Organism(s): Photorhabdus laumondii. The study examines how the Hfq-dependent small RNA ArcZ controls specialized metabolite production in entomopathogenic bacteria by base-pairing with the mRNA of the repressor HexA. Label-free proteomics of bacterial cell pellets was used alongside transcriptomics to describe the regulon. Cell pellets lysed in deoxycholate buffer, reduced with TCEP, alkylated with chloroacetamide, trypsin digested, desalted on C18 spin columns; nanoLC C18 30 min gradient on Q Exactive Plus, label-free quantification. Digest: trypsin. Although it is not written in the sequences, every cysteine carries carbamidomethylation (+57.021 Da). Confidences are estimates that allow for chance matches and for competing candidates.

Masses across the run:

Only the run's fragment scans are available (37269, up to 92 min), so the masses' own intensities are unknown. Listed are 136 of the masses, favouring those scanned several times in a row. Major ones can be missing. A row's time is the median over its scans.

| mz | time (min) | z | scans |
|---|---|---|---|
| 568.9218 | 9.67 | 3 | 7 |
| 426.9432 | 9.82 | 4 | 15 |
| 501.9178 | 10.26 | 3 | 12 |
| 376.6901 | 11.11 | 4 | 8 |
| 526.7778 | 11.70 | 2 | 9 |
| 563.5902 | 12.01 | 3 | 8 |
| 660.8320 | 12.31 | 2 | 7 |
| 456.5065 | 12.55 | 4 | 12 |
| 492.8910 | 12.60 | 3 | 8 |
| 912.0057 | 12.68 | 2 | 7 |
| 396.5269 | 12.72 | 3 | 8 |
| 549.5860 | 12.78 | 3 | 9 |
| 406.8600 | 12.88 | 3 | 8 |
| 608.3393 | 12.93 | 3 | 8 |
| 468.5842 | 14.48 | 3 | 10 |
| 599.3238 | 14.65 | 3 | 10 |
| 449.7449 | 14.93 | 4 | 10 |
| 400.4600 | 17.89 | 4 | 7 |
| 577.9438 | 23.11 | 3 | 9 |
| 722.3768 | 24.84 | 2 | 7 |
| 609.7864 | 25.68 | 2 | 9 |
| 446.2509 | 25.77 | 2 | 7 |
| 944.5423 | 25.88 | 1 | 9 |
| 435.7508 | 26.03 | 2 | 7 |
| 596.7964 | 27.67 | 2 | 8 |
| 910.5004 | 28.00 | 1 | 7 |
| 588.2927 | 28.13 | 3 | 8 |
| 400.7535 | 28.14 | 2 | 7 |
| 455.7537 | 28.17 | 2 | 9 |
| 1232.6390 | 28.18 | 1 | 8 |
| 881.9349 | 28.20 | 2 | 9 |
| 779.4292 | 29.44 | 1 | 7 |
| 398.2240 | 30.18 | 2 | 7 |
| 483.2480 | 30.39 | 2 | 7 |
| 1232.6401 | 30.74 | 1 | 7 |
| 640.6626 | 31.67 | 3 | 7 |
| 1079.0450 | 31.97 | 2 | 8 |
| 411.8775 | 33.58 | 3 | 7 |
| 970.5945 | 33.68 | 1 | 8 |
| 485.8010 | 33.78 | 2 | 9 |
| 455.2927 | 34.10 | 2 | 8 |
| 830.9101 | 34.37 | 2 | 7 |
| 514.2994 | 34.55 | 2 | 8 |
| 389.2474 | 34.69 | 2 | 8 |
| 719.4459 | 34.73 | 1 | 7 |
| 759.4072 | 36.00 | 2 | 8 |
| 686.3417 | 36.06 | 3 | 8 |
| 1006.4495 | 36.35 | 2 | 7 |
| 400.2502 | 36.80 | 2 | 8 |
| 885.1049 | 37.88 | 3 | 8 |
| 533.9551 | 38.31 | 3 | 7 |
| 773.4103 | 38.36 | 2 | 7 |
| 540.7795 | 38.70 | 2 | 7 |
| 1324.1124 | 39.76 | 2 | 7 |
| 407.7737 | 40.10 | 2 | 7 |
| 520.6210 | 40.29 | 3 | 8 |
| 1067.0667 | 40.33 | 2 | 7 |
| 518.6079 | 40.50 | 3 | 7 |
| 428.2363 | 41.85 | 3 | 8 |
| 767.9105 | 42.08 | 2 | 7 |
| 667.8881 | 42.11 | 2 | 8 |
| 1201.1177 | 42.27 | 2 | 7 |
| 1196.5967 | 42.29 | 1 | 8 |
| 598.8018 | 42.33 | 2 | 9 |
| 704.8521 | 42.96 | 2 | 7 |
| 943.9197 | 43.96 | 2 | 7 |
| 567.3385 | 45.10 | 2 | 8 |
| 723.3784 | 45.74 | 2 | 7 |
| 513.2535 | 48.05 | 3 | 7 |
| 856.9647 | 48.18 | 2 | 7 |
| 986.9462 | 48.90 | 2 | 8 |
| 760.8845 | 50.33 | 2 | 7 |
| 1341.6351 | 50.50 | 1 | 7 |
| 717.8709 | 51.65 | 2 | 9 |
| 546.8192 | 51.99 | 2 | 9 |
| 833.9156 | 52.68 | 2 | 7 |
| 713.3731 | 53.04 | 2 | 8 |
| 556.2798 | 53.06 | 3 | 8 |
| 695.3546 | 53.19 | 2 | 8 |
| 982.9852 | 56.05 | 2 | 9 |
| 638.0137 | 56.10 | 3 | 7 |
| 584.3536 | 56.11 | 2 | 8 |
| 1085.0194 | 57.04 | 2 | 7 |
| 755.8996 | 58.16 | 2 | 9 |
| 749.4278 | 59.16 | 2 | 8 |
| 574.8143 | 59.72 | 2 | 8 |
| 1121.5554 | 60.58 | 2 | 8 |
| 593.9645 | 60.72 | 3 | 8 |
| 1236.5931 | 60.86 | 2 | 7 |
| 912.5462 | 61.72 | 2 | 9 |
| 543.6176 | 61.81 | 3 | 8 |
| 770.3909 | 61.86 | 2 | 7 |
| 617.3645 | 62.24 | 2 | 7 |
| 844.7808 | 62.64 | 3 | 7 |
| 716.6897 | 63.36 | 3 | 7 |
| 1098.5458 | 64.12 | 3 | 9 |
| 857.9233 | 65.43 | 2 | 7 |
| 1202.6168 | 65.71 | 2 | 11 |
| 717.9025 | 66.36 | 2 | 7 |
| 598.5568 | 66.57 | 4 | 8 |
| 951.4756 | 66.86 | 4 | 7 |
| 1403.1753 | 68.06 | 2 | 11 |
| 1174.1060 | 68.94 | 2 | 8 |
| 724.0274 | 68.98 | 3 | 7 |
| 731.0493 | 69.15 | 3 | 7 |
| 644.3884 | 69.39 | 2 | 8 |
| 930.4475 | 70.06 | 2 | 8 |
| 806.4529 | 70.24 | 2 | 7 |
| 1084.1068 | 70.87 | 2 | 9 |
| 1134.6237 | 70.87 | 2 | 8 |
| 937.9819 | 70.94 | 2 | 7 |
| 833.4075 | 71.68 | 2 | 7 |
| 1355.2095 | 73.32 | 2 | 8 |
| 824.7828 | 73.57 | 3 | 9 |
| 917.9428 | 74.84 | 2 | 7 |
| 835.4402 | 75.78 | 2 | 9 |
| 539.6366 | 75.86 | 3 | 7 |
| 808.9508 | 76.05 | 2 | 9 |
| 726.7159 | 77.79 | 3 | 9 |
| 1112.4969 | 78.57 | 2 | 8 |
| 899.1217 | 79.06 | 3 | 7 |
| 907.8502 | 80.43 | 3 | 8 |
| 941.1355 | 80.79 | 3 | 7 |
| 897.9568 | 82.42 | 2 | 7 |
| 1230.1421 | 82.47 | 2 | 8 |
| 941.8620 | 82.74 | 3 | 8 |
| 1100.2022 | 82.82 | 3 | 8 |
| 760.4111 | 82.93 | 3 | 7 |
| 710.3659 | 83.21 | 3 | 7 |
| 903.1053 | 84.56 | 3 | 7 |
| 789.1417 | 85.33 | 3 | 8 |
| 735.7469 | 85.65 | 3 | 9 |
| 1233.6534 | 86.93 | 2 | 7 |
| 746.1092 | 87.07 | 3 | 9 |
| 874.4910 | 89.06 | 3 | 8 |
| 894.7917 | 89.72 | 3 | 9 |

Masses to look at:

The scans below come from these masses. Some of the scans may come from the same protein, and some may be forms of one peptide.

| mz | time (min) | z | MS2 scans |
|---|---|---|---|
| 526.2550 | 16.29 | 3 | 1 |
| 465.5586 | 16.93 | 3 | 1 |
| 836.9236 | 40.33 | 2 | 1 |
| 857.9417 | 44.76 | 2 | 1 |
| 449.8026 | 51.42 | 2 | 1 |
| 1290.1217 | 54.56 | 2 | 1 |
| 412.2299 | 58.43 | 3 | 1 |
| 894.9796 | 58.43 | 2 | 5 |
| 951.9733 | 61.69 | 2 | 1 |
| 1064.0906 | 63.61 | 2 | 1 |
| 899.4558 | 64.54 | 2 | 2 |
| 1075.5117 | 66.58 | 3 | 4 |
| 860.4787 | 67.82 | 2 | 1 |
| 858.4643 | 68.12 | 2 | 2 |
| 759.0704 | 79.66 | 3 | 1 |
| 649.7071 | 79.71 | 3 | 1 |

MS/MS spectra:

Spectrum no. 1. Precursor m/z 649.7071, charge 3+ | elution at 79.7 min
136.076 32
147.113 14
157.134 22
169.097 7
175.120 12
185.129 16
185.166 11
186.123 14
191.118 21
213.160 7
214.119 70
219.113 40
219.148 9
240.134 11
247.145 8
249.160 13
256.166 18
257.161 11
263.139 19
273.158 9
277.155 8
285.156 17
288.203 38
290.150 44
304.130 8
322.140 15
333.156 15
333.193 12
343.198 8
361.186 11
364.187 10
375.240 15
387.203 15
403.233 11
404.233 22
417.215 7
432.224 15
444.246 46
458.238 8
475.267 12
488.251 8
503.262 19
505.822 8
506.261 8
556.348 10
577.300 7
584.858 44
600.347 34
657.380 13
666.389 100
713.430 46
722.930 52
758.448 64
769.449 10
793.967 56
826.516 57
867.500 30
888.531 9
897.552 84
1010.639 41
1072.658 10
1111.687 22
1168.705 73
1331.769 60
Assigned peaks: 147.11 y1+ +K; 444.25 y4+ +PAE; 600.35 y5+ +R; 713.43 y6+ +L; 826.52 y7+ +L; 897.55 y8+ +A; 1010.64 y9+ +L; 505.82 y9++; 1111.69 y10+ +T; 556.35 y10++; 1168.71 y11+ +G; 584.86 y11++; 1331.77 y12+ +Y; 666.39 y12++; 722.93 y13++ +I; 758.45 y14++ +A; 793.97 y15++ +A; 867.50 y16++ +F; 214.12 b3+ +GGV; 361.19 b4+ +F; 432.22 b5+ +A; 503.26 b6+ +A; 657.38 y12-H2O++; 186.12 a3+; 333.19 a4+; 404.23 a5+; 475.27 a6+; 157.13 int. AI-CO; 169.10 int. PA; 185.13 int. AI; 191.12 int. FA-CO; 219.11 int. FA; 219.15 int. VF-CO; 247.15 int. VF; 249.16 int. IY-CO; 256.17 int. AAI; 277.16 int. IY; 290.15 int. FAA; 304.13 int. YGT-H2O; 322.14 int. YGT; 343.20 int. GTLA; 403.23 int. FAAI; 136.08 Imm-Y
Matches: {"GGVFAAIYGTLALLRPAEK": "99%"}

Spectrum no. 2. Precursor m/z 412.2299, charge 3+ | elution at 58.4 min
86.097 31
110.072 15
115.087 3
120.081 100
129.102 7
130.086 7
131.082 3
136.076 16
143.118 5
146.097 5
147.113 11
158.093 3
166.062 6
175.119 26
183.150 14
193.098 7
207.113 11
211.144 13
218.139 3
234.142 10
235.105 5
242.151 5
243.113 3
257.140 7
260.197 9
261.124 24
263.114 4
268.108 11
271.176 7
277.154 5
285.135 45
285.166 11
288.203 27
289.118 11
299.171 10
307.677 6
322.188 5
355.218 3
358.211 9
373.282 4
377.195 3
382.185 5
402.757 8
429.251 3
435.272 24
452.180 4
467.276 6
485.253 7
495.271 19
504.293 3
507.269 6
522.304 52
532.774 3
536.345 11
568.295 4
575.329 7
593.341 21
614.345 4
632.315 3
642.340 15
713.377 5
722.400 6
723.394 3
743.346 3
Assigned peaks: 175.12 y1+ +R; 288.20 y2+ +L; 435.27 y3+ +F; 218.14 y3++; 522.30 y4+ +S; 593.34 y5+ +A; 285.17 y7+++ +LF; 285.14 b2+ +FH; 382.19 b3+ +P; 495.27 b4+ +L; 642.34 b5+ +F; 713.38 b6+ +A; 158.09 y1-NH3+; 271.18 y2-NH3+; 504.29 y4-H2O+; 575.33 y5-H2O+; 722.40 y6-H2O+; 257.14 a2+; 467.28 a4+; 614.35 a5+; 183.15 int. PL-CO; 207.11 int. SF-CO; 211.14 int. PL; 235.11 int. SF; 358.21 int. PLF; 429.25 int. PLFA; 86.10 Imm-L/I; 110.07 Imm-H; 120.08 Imm-F; 723.39 y6-H2O+ M+1
Matches: {"FHPLFASFLR": "99%"}

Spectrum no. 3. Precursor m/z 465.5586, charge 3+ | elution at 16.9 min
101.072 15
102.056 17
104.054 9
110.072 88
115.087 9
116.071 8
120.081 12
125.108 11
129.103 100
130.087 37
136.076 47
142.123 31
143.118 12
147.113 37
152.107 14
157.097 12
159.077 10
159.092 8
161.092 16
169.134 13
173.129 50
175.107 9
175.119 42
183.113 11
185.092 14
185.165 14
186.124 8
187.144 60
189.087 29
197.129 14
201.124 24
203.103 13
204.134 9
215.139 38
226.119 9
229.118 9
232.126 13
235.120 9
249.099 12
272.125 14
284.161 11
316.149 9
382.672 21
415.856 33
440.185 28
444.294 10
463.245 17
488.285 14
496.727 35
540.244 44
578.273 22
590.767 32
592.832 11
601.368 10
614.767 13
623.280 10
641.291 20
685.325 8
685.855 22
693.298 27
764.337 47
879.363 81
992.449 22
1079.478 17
Assigned peaks: 175.12 y1+ +R; 463.25 y3+ +CK; 232.13 y3++; 578.27 y4+ +D; 693.30 y5+ +D; 764.34 y6+ +A; 382.67 y6++; 879.36 y7+ +D; 440.19 y7++; 992.45 y8+ +L; 496.73 y8++; 1079.48 y9+ +S; 540.24 y9++; 590.77 y10++ +T; 641.29 y11++ +T; 215.14 b2+ +LT; 197.13 b2-H2O+; 187.14 a2+; 161.09 int. TS-CO; 173.13 int. SL-CO; 175.11 int. TT-CO; 183.11 int. SL-H2O; 185.09 int. TT-H2O; 189.09 int. TS; 201.12 int. SL; 203.10 int. TT; 229.12 int. LD; 316.15 int. SLD
Matches: {"LTTSLDADDCKR": "99%"}

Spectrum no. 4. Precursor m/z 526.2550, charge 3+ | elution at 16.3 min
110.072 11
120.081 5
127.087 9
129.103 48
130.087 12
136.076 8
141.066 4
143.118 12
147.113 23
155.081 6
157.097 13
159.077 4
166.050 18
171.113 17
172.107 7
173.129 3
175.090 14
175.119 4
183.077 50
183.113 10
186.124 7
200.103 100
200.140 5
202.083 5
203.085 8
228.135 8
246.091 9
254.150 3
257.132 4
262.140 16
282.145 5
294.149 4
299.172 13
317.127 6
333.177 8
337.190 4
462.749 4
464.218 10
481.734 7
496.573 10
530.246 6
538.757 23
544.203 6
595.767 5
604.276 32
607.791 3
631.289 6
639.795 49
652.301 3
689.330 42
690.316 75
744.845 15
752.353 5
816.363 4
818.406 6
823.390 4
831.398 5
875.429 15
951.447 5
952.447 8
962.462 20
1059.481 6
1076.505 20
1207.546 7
Assigned peaks: 147.11 y1+ +K; 262.14 y2+ +D; 333.18 y3+ +A; 464.22 y4+ +M; 690.32 y6+ +PE; 818.41 y7+ +K; 875.43 y8+ +G; 962.46 y9+ +S; 481.73 y9++; 1076.51 y10+ +N; 538.76 y10++; 1207.55 y11+ +M; 604.28 y11++; 639.80 y12++ +A; 689.33 y13++ +V; 200.10 b2+ +AQ; 299.17 b3+ +V; 129.10 y1-H2O+; 130.09 y1-NH3+; 1059.48 y10-NH3+; 530.25 y10-NH3++; 595.77 y11-NH3++; 744.85 y14-NH3++; 183.08 b2-NH3+; 282.15 b3-NH3+; 172.11 a2+; 143.12 int. VA-CO; 171.11 int. VA; 175.09 int. AM-CO; 186.12 int. GK; 200.14 int. QV-CO; 202.08 int. NS; 203.09 int. AM; 228.14 int. QV; 246.09 int. MN; 317.13 int. AMN; 544.20 int. PEMAD
Matches: {"AQVAMNSGKPEMADK": "99%"}

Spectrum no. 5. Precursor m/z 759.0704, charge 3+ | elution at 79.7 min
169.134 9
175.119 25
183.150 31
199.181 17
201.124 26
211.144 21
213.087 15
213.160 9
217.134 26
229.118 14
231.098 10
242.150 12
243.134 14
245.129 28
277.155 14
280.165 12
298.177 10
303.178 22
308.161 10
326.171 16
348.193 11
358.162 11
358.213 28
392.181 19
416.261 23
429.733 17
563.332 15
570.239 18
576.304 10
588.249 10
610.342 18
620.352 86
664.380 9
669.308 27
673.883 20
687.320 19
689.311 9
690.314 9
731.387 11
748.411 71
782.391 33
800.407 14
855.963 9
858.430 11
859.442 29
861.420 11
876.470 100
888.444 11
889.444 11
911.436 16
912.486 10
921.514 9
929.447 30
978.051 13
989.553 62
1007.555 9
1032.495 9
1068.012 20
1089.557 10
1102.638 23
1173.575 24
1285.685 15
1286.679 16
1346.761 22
Assigned peaks: 175.12 y1+ +R; 303.18 y2+ +Q; 416.26 y3+ +I; 563.33 y4+ +F; 620.35 y5+ +G; 748.41 y6+ +Q; 876.47 y7+ +Q; 989.55 y8+ +I; 1102.64 y9+ +L; 1346.76 y11+ +PF; 673.88 y11++; 231.10 b2+ +ET; 588.25 b5+ +IED; 687.32 b6+ +V; 800.41 b7+ +L; 929.45 b8+ +E; 1173.58 b10+ +PF; 731.39 y6-NH3+; 859.44 y7-NH3+; 213.09 b2-H2O+; 326.17 b3-H2O+; 570.24 b5-H2O+; 669.31 b6-H2O+; 782.39 b7-H2O+; 911.44 b8-H2O+; 213.16 int. VL; 217.13 int. PF-CO; 242.15 int. IQ; 243.13 int. IE; 245.13 int. PF; 358.16 int. IED; 358.21 int. PFL
Matches: {"ETIEDVLEPFLIQQGFIQR": "99%"}

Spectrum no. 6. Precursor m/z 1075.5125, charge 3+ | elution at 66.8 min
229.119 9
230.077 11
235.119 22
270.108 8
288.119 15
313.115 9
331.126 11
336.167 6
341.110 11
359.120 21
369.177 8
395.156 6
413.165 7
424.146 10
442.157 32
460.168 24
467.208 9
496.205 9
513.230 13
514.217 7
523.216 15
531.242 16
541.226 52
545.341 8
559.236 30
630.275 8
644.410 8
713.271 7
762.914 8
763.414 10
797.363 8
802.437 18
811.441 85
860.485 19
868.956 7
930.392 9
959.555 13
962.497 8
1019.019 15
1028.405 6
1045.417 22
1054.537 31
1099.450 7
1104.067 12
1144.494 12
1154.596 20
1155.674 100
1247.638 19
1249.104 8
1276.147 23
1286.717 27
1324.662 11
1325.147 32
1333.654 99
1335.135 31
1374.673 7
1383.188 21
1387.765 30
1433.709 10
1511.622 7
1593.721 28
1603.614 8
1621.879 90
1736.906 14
Assigned peaks: no ion series assigned
Matches: no reliable match

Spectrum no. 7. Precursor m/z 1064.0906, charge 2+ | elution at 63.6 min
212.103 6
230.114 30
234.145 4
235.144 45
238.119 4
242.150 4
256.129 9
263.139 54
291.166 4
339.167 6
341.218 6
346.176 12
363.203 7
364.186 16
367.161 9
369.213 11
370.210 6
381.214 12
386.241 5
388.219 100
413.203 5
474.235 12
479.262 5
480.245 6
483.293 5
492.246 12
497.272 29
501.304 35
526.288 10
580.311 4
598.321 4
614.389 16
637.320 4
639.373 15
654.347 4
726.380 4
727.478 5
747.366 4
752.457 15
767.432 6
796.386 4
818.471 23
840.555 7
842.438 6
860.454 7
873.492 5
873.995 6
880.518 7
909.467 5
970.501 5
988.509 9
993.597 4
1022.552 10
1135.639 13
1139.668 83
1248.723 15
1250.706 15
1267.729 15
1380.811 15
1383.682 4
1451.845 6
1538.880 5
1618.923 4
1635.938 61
Assigned peaks: 234.15 y2+ +SK; 291.17 y3+ +G; 388.22 y4+ +P; 501.30 y5+ +L; 614.39 y6+ +I; 727.48 y7+ +I; 840.56 y8+ +L; 1139.67 y11+ +PSD; 1267.73 y12+ +Q; 1380.81 y13+ +L; 1451.85 y14+ +A; 1538.88 y15+ +S; 1635.94 y16+ +P; 818.47 y16++; 263.14 b2+ +YV; 364.19 b3+ +T; 492.25 b4+ +Q; 747.37 b7+ +PSA; 860.45 b8+ +L; 988.51 b9+ +Q; 370.21 y4-H2O+; 483.29 y5-H2O+; 1250.71 y12-NH3+; 873.49 y17-H2O++; 874.00 y17-NH3++; 346.18 b3-H2O+; 474.24 b4-H2O+; 842.44 b8-H2O+; 970.50 b9-H2O+; 1383.68 b13-NH3+; 235.14 a2+; 212.10 int. TQ-H2O; 230.11 int. TQ; 238.12 int. PSA-H2O; 242.15 int. LQ; 256.13 int. PSA; 369.21 int. PSAL; 413.20 int. PSDL; 497.27 int. PSALQ; 526.29 int. PSDLI; 639.37 int. PSDLII
Matches: {"YVTQPSALQPSDLIILPGSK": "99%"}

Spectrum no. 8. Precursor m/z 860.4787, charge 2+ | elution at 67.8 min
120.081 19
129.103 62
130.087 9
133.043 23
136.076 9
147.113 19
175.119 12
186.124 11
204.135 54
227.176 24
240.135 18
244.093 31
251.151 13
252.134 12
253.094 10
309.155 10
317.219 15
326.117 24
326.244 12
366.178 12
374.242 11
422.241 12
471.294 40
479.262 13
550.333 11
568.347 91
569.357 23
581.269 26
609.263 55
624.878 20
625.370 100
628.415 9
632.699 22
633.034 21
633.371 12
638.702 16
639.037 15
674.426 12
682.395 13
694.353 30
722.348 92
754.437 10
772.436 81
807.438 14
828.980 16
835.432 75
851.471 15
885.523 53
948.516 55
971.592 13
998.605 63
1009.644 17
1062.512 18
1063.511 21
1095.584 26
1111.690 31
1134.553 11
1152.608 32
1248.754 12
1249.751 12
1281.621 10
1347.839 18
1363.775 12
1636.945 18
Assigned peaks: 147.11 y1+ +K; 204.14 y2+ +G; 317.22 y3+ +L; 374.24 y4+ +G; 471.29 y5+ +P; 568.35 y6+ +P; 625.37 y7+ +G; 772.44 y8+ +F; 885.52 y9+ +I; 998.61 y10+ +L; 1111.69 y11+ +L; 1248.75 y12+ +H; 624.88 y12++; 1363.78 y13+ +D; 682.40 y13++; 244.09 b3+ +GDA; 609.26 b6+ +LDH; 722.35 b7+ +L; 835.43 b8+ +L; 948.52 b9+ +I; 1095.58 b10+ +F; 1152.61 b11+ +G; 129.10 y1-H2O+; 130.09 y1-NH3+; 186.12 y2-H2O+; 581.27 a6+; 694.35 a7+; 807.44 a8+; 851.47 parent-H2O++; 227.18 int. LL; 251.15 int. HL; 252.13 int. GPP; 253.09 int. DH; 309.16 int. GPPG; 366.18 int. LDH; 422.24 int. PPGLG; 479.26 int. LDHL; 120.08 Imm-F; 569.36 y6+ M+1; 1249.75 y12+ M+1
Matches: {"GDALDHLLIFGPPGLGK": "99%"}

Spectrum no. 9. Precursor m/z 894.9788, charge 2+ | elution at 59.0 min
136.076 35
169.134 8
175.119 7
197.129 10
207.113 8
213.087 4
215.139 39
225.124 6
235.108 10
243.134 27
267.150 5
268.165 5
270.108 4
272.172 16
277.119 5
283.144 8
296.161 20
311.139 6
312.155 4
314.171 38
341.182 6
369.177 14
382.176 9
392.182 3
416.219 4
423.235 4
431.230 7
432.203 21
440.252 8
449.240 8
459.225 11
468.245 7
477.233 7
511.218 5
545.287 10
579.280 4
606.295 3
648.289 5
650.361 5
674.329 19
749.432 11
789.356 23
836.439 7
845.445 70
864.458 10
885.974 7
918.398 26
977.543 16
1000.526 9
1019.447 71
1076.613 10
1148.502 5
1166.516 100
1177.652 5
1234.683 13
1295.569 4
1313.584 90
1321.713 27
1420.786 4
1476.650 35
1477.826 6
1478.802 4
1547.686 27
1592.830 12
Assigned peaks: no ion series assigned
Matches: no peptide assigned
Part of the spectrum fits: EIAYFFTEDEICPR (2+, m/z 895.41): 175.12 y1+; 243.13 b2+; 272.17 y2+; 314.17 b3+; 432.20 y3+; 477.23 b4+; 545.29 y4+; 674.33 y5+; 789.36 y6+; 918.40 y7+; 1019.45 y8+; 1166.52 y9+; 1313.58 y10+; 1476.65 y11+; 1547.69 y12+

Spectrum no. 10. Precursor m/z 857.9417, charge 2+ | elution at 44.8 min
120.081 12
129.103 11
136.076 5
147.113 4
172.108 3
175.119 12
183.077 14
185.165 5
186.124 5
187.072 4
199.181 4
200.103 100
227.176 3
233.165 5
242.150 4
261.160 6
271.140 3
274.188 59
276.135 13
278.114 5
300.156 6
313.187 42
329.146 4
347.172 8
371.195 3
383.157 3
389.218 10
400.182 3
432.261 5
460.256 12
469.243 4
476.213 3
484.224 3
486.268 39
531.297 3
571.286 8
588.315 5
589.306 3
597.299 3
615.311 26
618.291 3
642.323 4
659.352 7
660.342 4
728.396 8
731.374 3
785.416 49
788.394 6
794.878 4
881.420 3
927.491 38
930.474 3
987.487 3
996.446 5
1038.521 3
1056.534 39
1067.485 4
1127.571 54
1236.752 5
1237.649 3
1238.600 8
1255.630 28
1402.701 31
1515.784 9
Assigned peaks: 175.12 y1+ +R; 274.19 y2+ +V; 389.22 y3+ +D; 486.27 y4+ +P; 615.31 y5+ +E; 728.40 y6+ +I; 785.42 y7+ +G; 927.49 y9+ +AA; 1056.53 y10+ +E; 1127.57 y11+ +A; 1255.63 y12+ +Q; 1402.70 y13+ +F; 1515.78 y14+ +I; 200.10 b2+ +AQ; 313.19 b3+ +I; 460.26 b4+ +F; 588.32 b5+ +Q; 659.35 b6+ +A; 788.39 b7+ +E; 930.47 b9+ +AA; 987.49 b10+ +G; 469.24 y4-NH3+; 597.30 y5-H2O+; 1038.52 y10-H2O+; 1238.60 y12-NH3+; 183.08 b2-NH3+; 571.29 b5-NH3+; 642.32 b6-NH3+; 172.11 a2+; 432.26 a4+; 233.17 int. IF-CO; 242.15 int. QI; 261.16 int. IF; 276.14 int. FQ; 300.16 int. GIE; 329.15 int. QAE; 347.17 int. FQA; 371.20 int. AGIE; 400.18 int. QAEA; 476.21 int. FQAE; 120.08 Imm-F
Matches: {"AQIFQAEAAGIEPDVR": "99%"}

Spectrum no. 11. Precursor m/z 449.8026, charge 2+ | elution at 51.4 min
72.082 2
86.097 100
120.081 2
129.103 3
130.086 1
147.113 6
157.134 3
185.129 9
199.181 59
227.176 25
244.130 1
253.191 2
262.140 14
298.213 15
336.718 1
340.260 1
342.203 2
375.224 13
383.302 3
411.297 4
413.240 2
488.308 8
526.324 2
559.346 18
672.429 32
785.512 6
Assigned peaks: 147.11 y1+ +K; 262.14 y2+ +D; 375.22 y3+ +I; 488.31 y4+ +I; 559.35 y5+ +A; 672.43 y6+ +I; 336.72 y6++; 785.51 y7+ +L; 227.18 b2+ +LL; 340.26 b3+ +I; 411.30 b4+ +A; 129.10 y1-H2O+; 130.09 y1-NH3+; 244.13 y2-H2O+; 199.18 a2+; 383.30 a4+; 157.13 int. IA-CO; 185.13 int. IA; 298.21 int. LIA; 342.20 int. IID; 413.24 int. AIID; 86.10 Imm-L/I
Matches: {"LLIAIIDK": "99%"}

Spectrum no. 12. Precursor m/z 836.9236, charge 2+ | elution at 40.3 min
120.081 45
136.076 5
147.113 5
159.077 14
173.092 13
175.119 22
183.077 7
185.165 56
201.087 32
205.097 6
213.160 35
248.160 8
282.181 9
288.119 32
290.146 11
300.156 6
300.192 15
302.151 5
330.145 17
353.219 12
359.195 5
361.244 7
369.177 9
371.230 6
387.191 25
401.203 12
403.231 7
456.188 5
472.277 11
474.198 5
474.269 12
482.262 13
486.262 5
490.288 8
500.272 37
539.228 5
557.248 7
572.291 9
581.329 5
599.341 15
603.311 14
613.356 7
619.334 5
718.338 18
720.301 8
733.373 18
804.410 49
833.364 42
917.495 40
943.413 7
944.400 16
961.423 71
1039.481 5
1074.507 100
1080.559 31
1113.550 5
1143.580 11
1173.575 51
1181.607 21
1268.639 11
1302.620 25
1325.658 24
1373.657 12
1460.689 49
Assigned peaks: 175.12 y1+ +R; 290.15 y2+ +D; 403.23 y3+ +I; 474.27 y4+ +A; 603.31 y5+ +E; 718.34 y6+ +D; 833.36 y7+ +D; 961.42 y8+ +Q; 1074.51 y9+ +L; 1173.58 y10+ +V; 1302.62 y11+ +E; 1373.66 y12+ +A; 1460.69 y13+ +S; 213.16 b2+ +LV; 300.19 b3+ +S; 371.23 b4+ +A; 500.27 b5+ +E; 599.34 b6+ +V; 943.41 y8-H2O+; 944.40 y8-NH3+; 282.18 b3-H2O+; 353.22 b4-H2O+; 482.26 b5-H2O+; 581.33 b6-H2O+; 185.17 a2+; 472.28 a5+; 159.08 int. SA; 288.12 int. SAE; 300.16 int. AEV; 387.19 int. VSAE
Matches: {"LVSAEVLQDDEAIDR": "99%"}
Further peaks fit a co-eluting peptide: EAFGSTYIANEELTK (2+, m/z 836.91): 147.11 y1+; 201.09 b2+; 248.16 y2+; 361.24 y3+; 490.29 y4+; 619.33 y5+; 733.37 y6+; 804.41 y7+; 917.50 y8+; 1080.56 y9+; 1181.61 y10+; 1268.64 y11+; 1325.66 y12+

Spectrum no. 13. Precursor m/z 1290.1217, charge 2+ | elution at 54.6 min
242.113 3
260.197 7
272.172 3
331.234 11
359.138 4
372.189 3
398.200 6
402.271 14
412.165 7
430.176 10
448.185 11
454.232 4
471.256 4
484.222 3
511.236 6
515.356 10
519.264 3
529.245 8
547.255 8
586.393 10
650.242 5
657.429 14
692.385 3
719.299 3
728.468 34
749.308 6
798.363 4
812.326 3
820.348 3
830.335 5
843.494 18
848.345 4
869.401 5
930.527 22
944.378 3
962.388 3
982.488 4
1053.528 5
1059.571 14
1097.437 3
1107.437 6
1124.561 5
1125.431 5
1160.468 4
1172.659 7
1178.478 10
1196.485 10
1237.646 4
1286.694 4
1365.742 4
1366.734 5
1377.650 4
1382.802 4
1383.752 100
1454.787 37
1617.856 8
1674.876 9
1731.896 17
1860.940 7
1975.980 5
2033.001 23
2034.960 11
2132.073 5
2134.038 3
Assigned peaks: no ion series assigned
Matches: no peptide assigned

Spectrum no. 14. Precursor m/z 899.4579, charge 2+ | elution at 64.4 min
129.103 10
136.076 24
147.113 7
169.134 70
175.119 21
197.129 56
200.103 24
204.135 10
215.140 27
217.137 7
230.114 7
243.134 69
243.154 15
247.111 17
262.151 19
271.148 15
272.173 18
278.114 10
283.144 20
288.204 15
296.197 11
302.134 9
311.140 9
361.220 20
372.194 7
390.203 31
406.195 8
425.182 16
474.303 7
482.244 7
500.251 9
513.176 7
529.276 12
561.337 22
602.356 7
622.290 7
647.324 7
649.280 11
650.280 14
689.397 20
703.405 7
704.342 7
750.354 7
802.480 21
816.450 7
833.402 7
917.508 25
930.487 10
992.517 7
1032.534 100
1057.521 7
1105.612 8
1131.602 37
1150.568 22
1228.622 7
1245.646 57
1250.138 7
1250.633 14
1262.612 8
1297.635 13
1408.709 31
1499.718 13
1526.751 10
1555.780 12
Assigned peaks: 175.12 y1+ +R; 262.15 y2+ +S; 361.22 y3+ +V; 474.30 y4+ +I; 561.34 y5+ +S; 689.40 y6+ +Q; 802.48 y7+ +L; 917.51 y8+ +D; 1032.53 y9+ +D; 1131.60 y10+ +V; 1245.65 y11+ +N; 1408.71 y12+ +Y; 1555.78 y13+ +F; 243.13 b2+ +LE; 390.20 b3+ +F; 1228.62 y11-NH3+; 372.19 b3-H2O+; 650.28 b5-NH3+; 215.14 a2+; 278.11 int. YN; 283.14 int. FY-CO; 311.14 int. FY; 425.18 int. FYN; 136.08 Imm-Y
Matches: {"LEFYNVDDLQSIVSR": "99%"}

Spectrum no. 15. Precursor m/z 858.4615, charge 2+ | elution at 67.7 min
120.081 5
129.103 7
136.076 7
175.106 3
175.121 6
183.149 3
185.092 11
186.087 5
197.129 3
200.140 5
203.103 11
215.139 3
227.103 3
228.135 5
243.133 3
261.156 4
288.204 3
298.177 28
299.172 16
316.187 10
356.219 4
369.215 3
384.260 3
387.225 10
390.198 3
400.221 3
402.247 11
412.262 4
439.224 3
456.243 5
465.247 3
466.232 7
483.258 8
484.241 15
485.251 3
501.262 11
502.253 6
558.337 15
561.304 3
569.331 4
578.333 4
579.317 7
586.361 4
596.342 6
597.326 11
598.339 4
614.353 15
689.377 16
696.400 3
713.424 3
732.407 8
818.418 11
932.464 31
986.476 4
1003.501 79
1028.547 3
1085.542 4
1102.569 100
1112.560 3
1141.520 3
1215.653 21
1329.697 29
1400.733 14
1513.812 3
Assigned peaks: 175.12 y1+ +R; 288.20 y2+ +L; 402.25 y3+ +N; 558.34 y5+ +GV; 689.38 y6+ +M; 818.42 y7+ +E; 932.46 y8+ +N; 1003.50 y9+ +A; 502.25 y9++; 1102.57 y10+ +V; 1215.65 y11+ +I; 1329.70 y12+ +N; 1400.73 y13+ +A; 1513.81 y14+ +L; 203.10 b2+ +TT; 316.19 b3+ +L; 387.23 b4+ +A; 614.35 b6+ +NI; 713.42 b7+ +V; 986.48 y9-NH3+; 1085.54 y10-NH3+; 185.09 b2-H2O+; 298.18 b3-H2O+; 369.22 b4-H2O+; 483.26 b5-H2O+; 484.24 b5-NH3+; 596.34 b6-H2O+; 597.33 b6-NH3+; 696.40 b7-NH3+; 175.11 a2+; 586.36 a6+; 186.09 int. AN; 197.13 int. TL-H2O; 200.14 int. NI-CO; 215.14 int. TL; 228.14 int. NI; 299.17 int. LAN; 400.22 int. TLAN; 412.26 int. LANI; 485.25 b5-NH3+ M+1; 598.34 b6-NH3+ M+1
Matches: {"TTLANIVANEMGVNLR": "99%"}

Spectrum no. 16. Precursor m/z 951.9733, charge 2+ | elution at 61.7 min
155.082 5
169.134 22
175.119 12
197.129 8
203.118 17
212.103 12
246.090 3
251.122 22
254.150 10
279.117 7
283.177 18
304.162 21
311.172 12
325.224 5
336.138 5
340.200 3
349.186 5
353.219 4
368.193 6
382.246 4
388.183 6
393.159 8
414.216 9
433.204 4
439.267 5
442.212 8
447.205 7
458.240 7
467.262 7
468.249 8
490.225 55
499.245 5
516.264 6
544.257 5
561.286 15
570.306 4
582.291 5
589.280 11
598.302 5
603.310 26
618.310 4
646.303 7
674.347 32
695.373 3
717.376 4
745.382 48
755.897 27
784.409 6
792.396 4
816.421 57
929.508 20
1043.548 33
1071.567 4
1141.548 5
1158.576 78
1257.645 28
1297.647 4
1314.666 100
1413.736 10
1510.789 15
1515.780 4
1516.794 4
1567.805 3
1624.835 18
Assigned peaks: 175.12 y1+ +R; 304.16 y2+ +E; 433.20 y3+ +E; 603.31 y5+ +IG; 674.35 y6+ +A; 816.42 y8+ +AA; 929.51 y9+ +L; 1043.55 y10+ +N; 1257.65 y12+ +VD; 1314.67 y13+ +G; 1510.79 y15+ +PV; 755.90 y15++; 1567.81 y16+ +G; 784.41 y16++; 1624.84 y17+ +G; 279.12 b2+ +FM; 336.14 b3+ +G; 393.16 b4+ +G; 589.28 b6+ +PV; 646.30 b7+ +G; 1297.65 y13-NH3+; 251.12 a2+; 561.29 a6+; 618.31 a7+; 155.08 int. GP; 169.13 int. PV-CO; 197.13 int. PV; 212.10 int. GGP; 246.09 int. MGG; 254.15 int. GPV; 311.17 int. GGPV; 353.22 int. PVGV; 468.25 int. PVGVD; 582.29 int. PVGVDN
Matches: {"FMGGPVGVDNLAAAIGEER": "99%"}

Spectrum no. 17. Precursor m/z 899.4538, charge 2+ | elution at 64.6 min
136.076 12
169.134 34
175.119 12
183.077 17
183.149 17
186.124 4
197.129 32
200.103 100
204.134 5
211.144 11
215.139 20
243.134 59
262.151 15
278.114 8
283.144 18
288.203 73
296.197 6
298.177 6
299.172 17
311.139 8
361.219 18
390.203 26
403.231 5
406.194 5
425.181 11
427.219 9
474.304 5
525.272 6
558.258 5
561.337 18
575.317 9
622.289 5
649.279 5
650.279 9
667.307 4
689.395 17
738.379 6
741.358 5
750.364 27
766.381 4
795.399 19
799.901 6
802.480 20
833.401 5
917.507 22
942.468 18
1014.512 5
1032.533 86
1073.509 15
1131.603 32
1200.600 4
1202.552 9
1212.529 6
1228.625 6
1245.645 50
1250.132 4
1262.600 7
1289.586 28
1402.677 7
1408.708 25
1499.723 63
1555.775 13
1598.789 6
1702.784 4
The same precursor as scan 14 and at about the same time. Recurring here: that scan's y6+, y7+, y8+, y9+, y10+, y11+, y12+ and y13+.
Assigned peaks: 175.12 y1+ +R; 262.15 y2+ +S; 361.22 y3+ +V; 474.30 y4+ +I; 561.34 y5+ +S; 689.40 y6+ +Q; 802.48 y7+ +L; 917.51 y8+ +D; 1032.53 y9+ +D; 1131.60 y10+ +V; 1245.65 y11+ +N; 1408.71 y12+ +Y; 1555.78 y13+ +F; 243.13 b2+ +LE; 390.20 b3+ +F; 667.31 b5+ +YN; 766.38 b6+ +V; 1228.63 y11-NH3+; 650.28 b5-NH3+; 215.14 a2+; 738.38 a6+; 278.11 int. YN; 283.14 int. FY-CO; 311.14 int. FY; 425.18 int. FYN; 136.08 Imm-Y
Matches: {"LEFYNVDDLQSIVSR": "99%"}

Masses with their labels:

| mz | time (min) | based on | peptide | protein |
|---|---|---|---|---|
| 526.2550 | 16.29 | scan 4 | AQVAMNSGKPEMADK | malT |
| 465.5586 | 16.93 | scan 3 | LTTSLDADDCKR | malT |
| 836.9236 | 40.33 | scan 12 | LVSAEVLQDDEAIDR | ruvB |
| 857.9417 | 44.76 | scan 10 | AQIFQAEAAGIEPDVR | cobQ |
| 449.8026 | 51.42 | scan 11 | LLIAIIDK | ruvB |
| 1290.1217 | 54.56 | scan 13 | unknown | - |
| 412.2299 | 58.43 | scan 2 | FHPLFASFLR | malT |
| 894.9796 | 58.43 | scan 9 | unknown | - |
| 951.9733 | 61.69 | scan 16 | FMGGPVGVDNLAAAIGEER | ruvB |
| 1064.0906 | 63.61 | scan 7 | YVTQPSALQPSDLIILPGSK | cobQ |
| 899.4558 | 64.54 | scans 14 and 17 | LEFYNVDDLQSIVSR | ruvB |
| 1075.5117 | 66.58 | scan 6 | unknown | - |
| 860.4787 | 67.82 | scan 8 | GDALDHLLIFGPPGLGK | ruvB |
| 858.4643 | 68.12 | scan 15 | TTLANIVANEMGVNLR | ruvB |
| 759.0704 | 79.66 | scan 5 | ETIEDVLEPFLIQQGFIQR | ruvB |
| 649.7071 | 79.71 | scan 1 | GGVFAAIYGTLALLRPAEK | cobQ |

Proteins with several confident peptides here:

- Scans 1, 7 and 10: 3 peptides of Cobyric acid synthase (cobQ, Q7N2T7). These scans cover residues 58-73, 169-187 and 281-300 of its 512 residues.
- Scans 2, 3 and 4: 3 peptides of HTH-type transcriptional regulator MalT (malT, Q7N976). These scans cover residues 199-210, 320-329 and 459-473 of its 904 residues.
- Scans 5, 8, 11, 12, 14, 15, 16 and 17: 7 peptides of Holliday junction branch migration complex subunit RuvB (ruvB, Q7N547). These scans cover residues 7-21, 52-84, 181-195 and 268-313 of its 335 residues.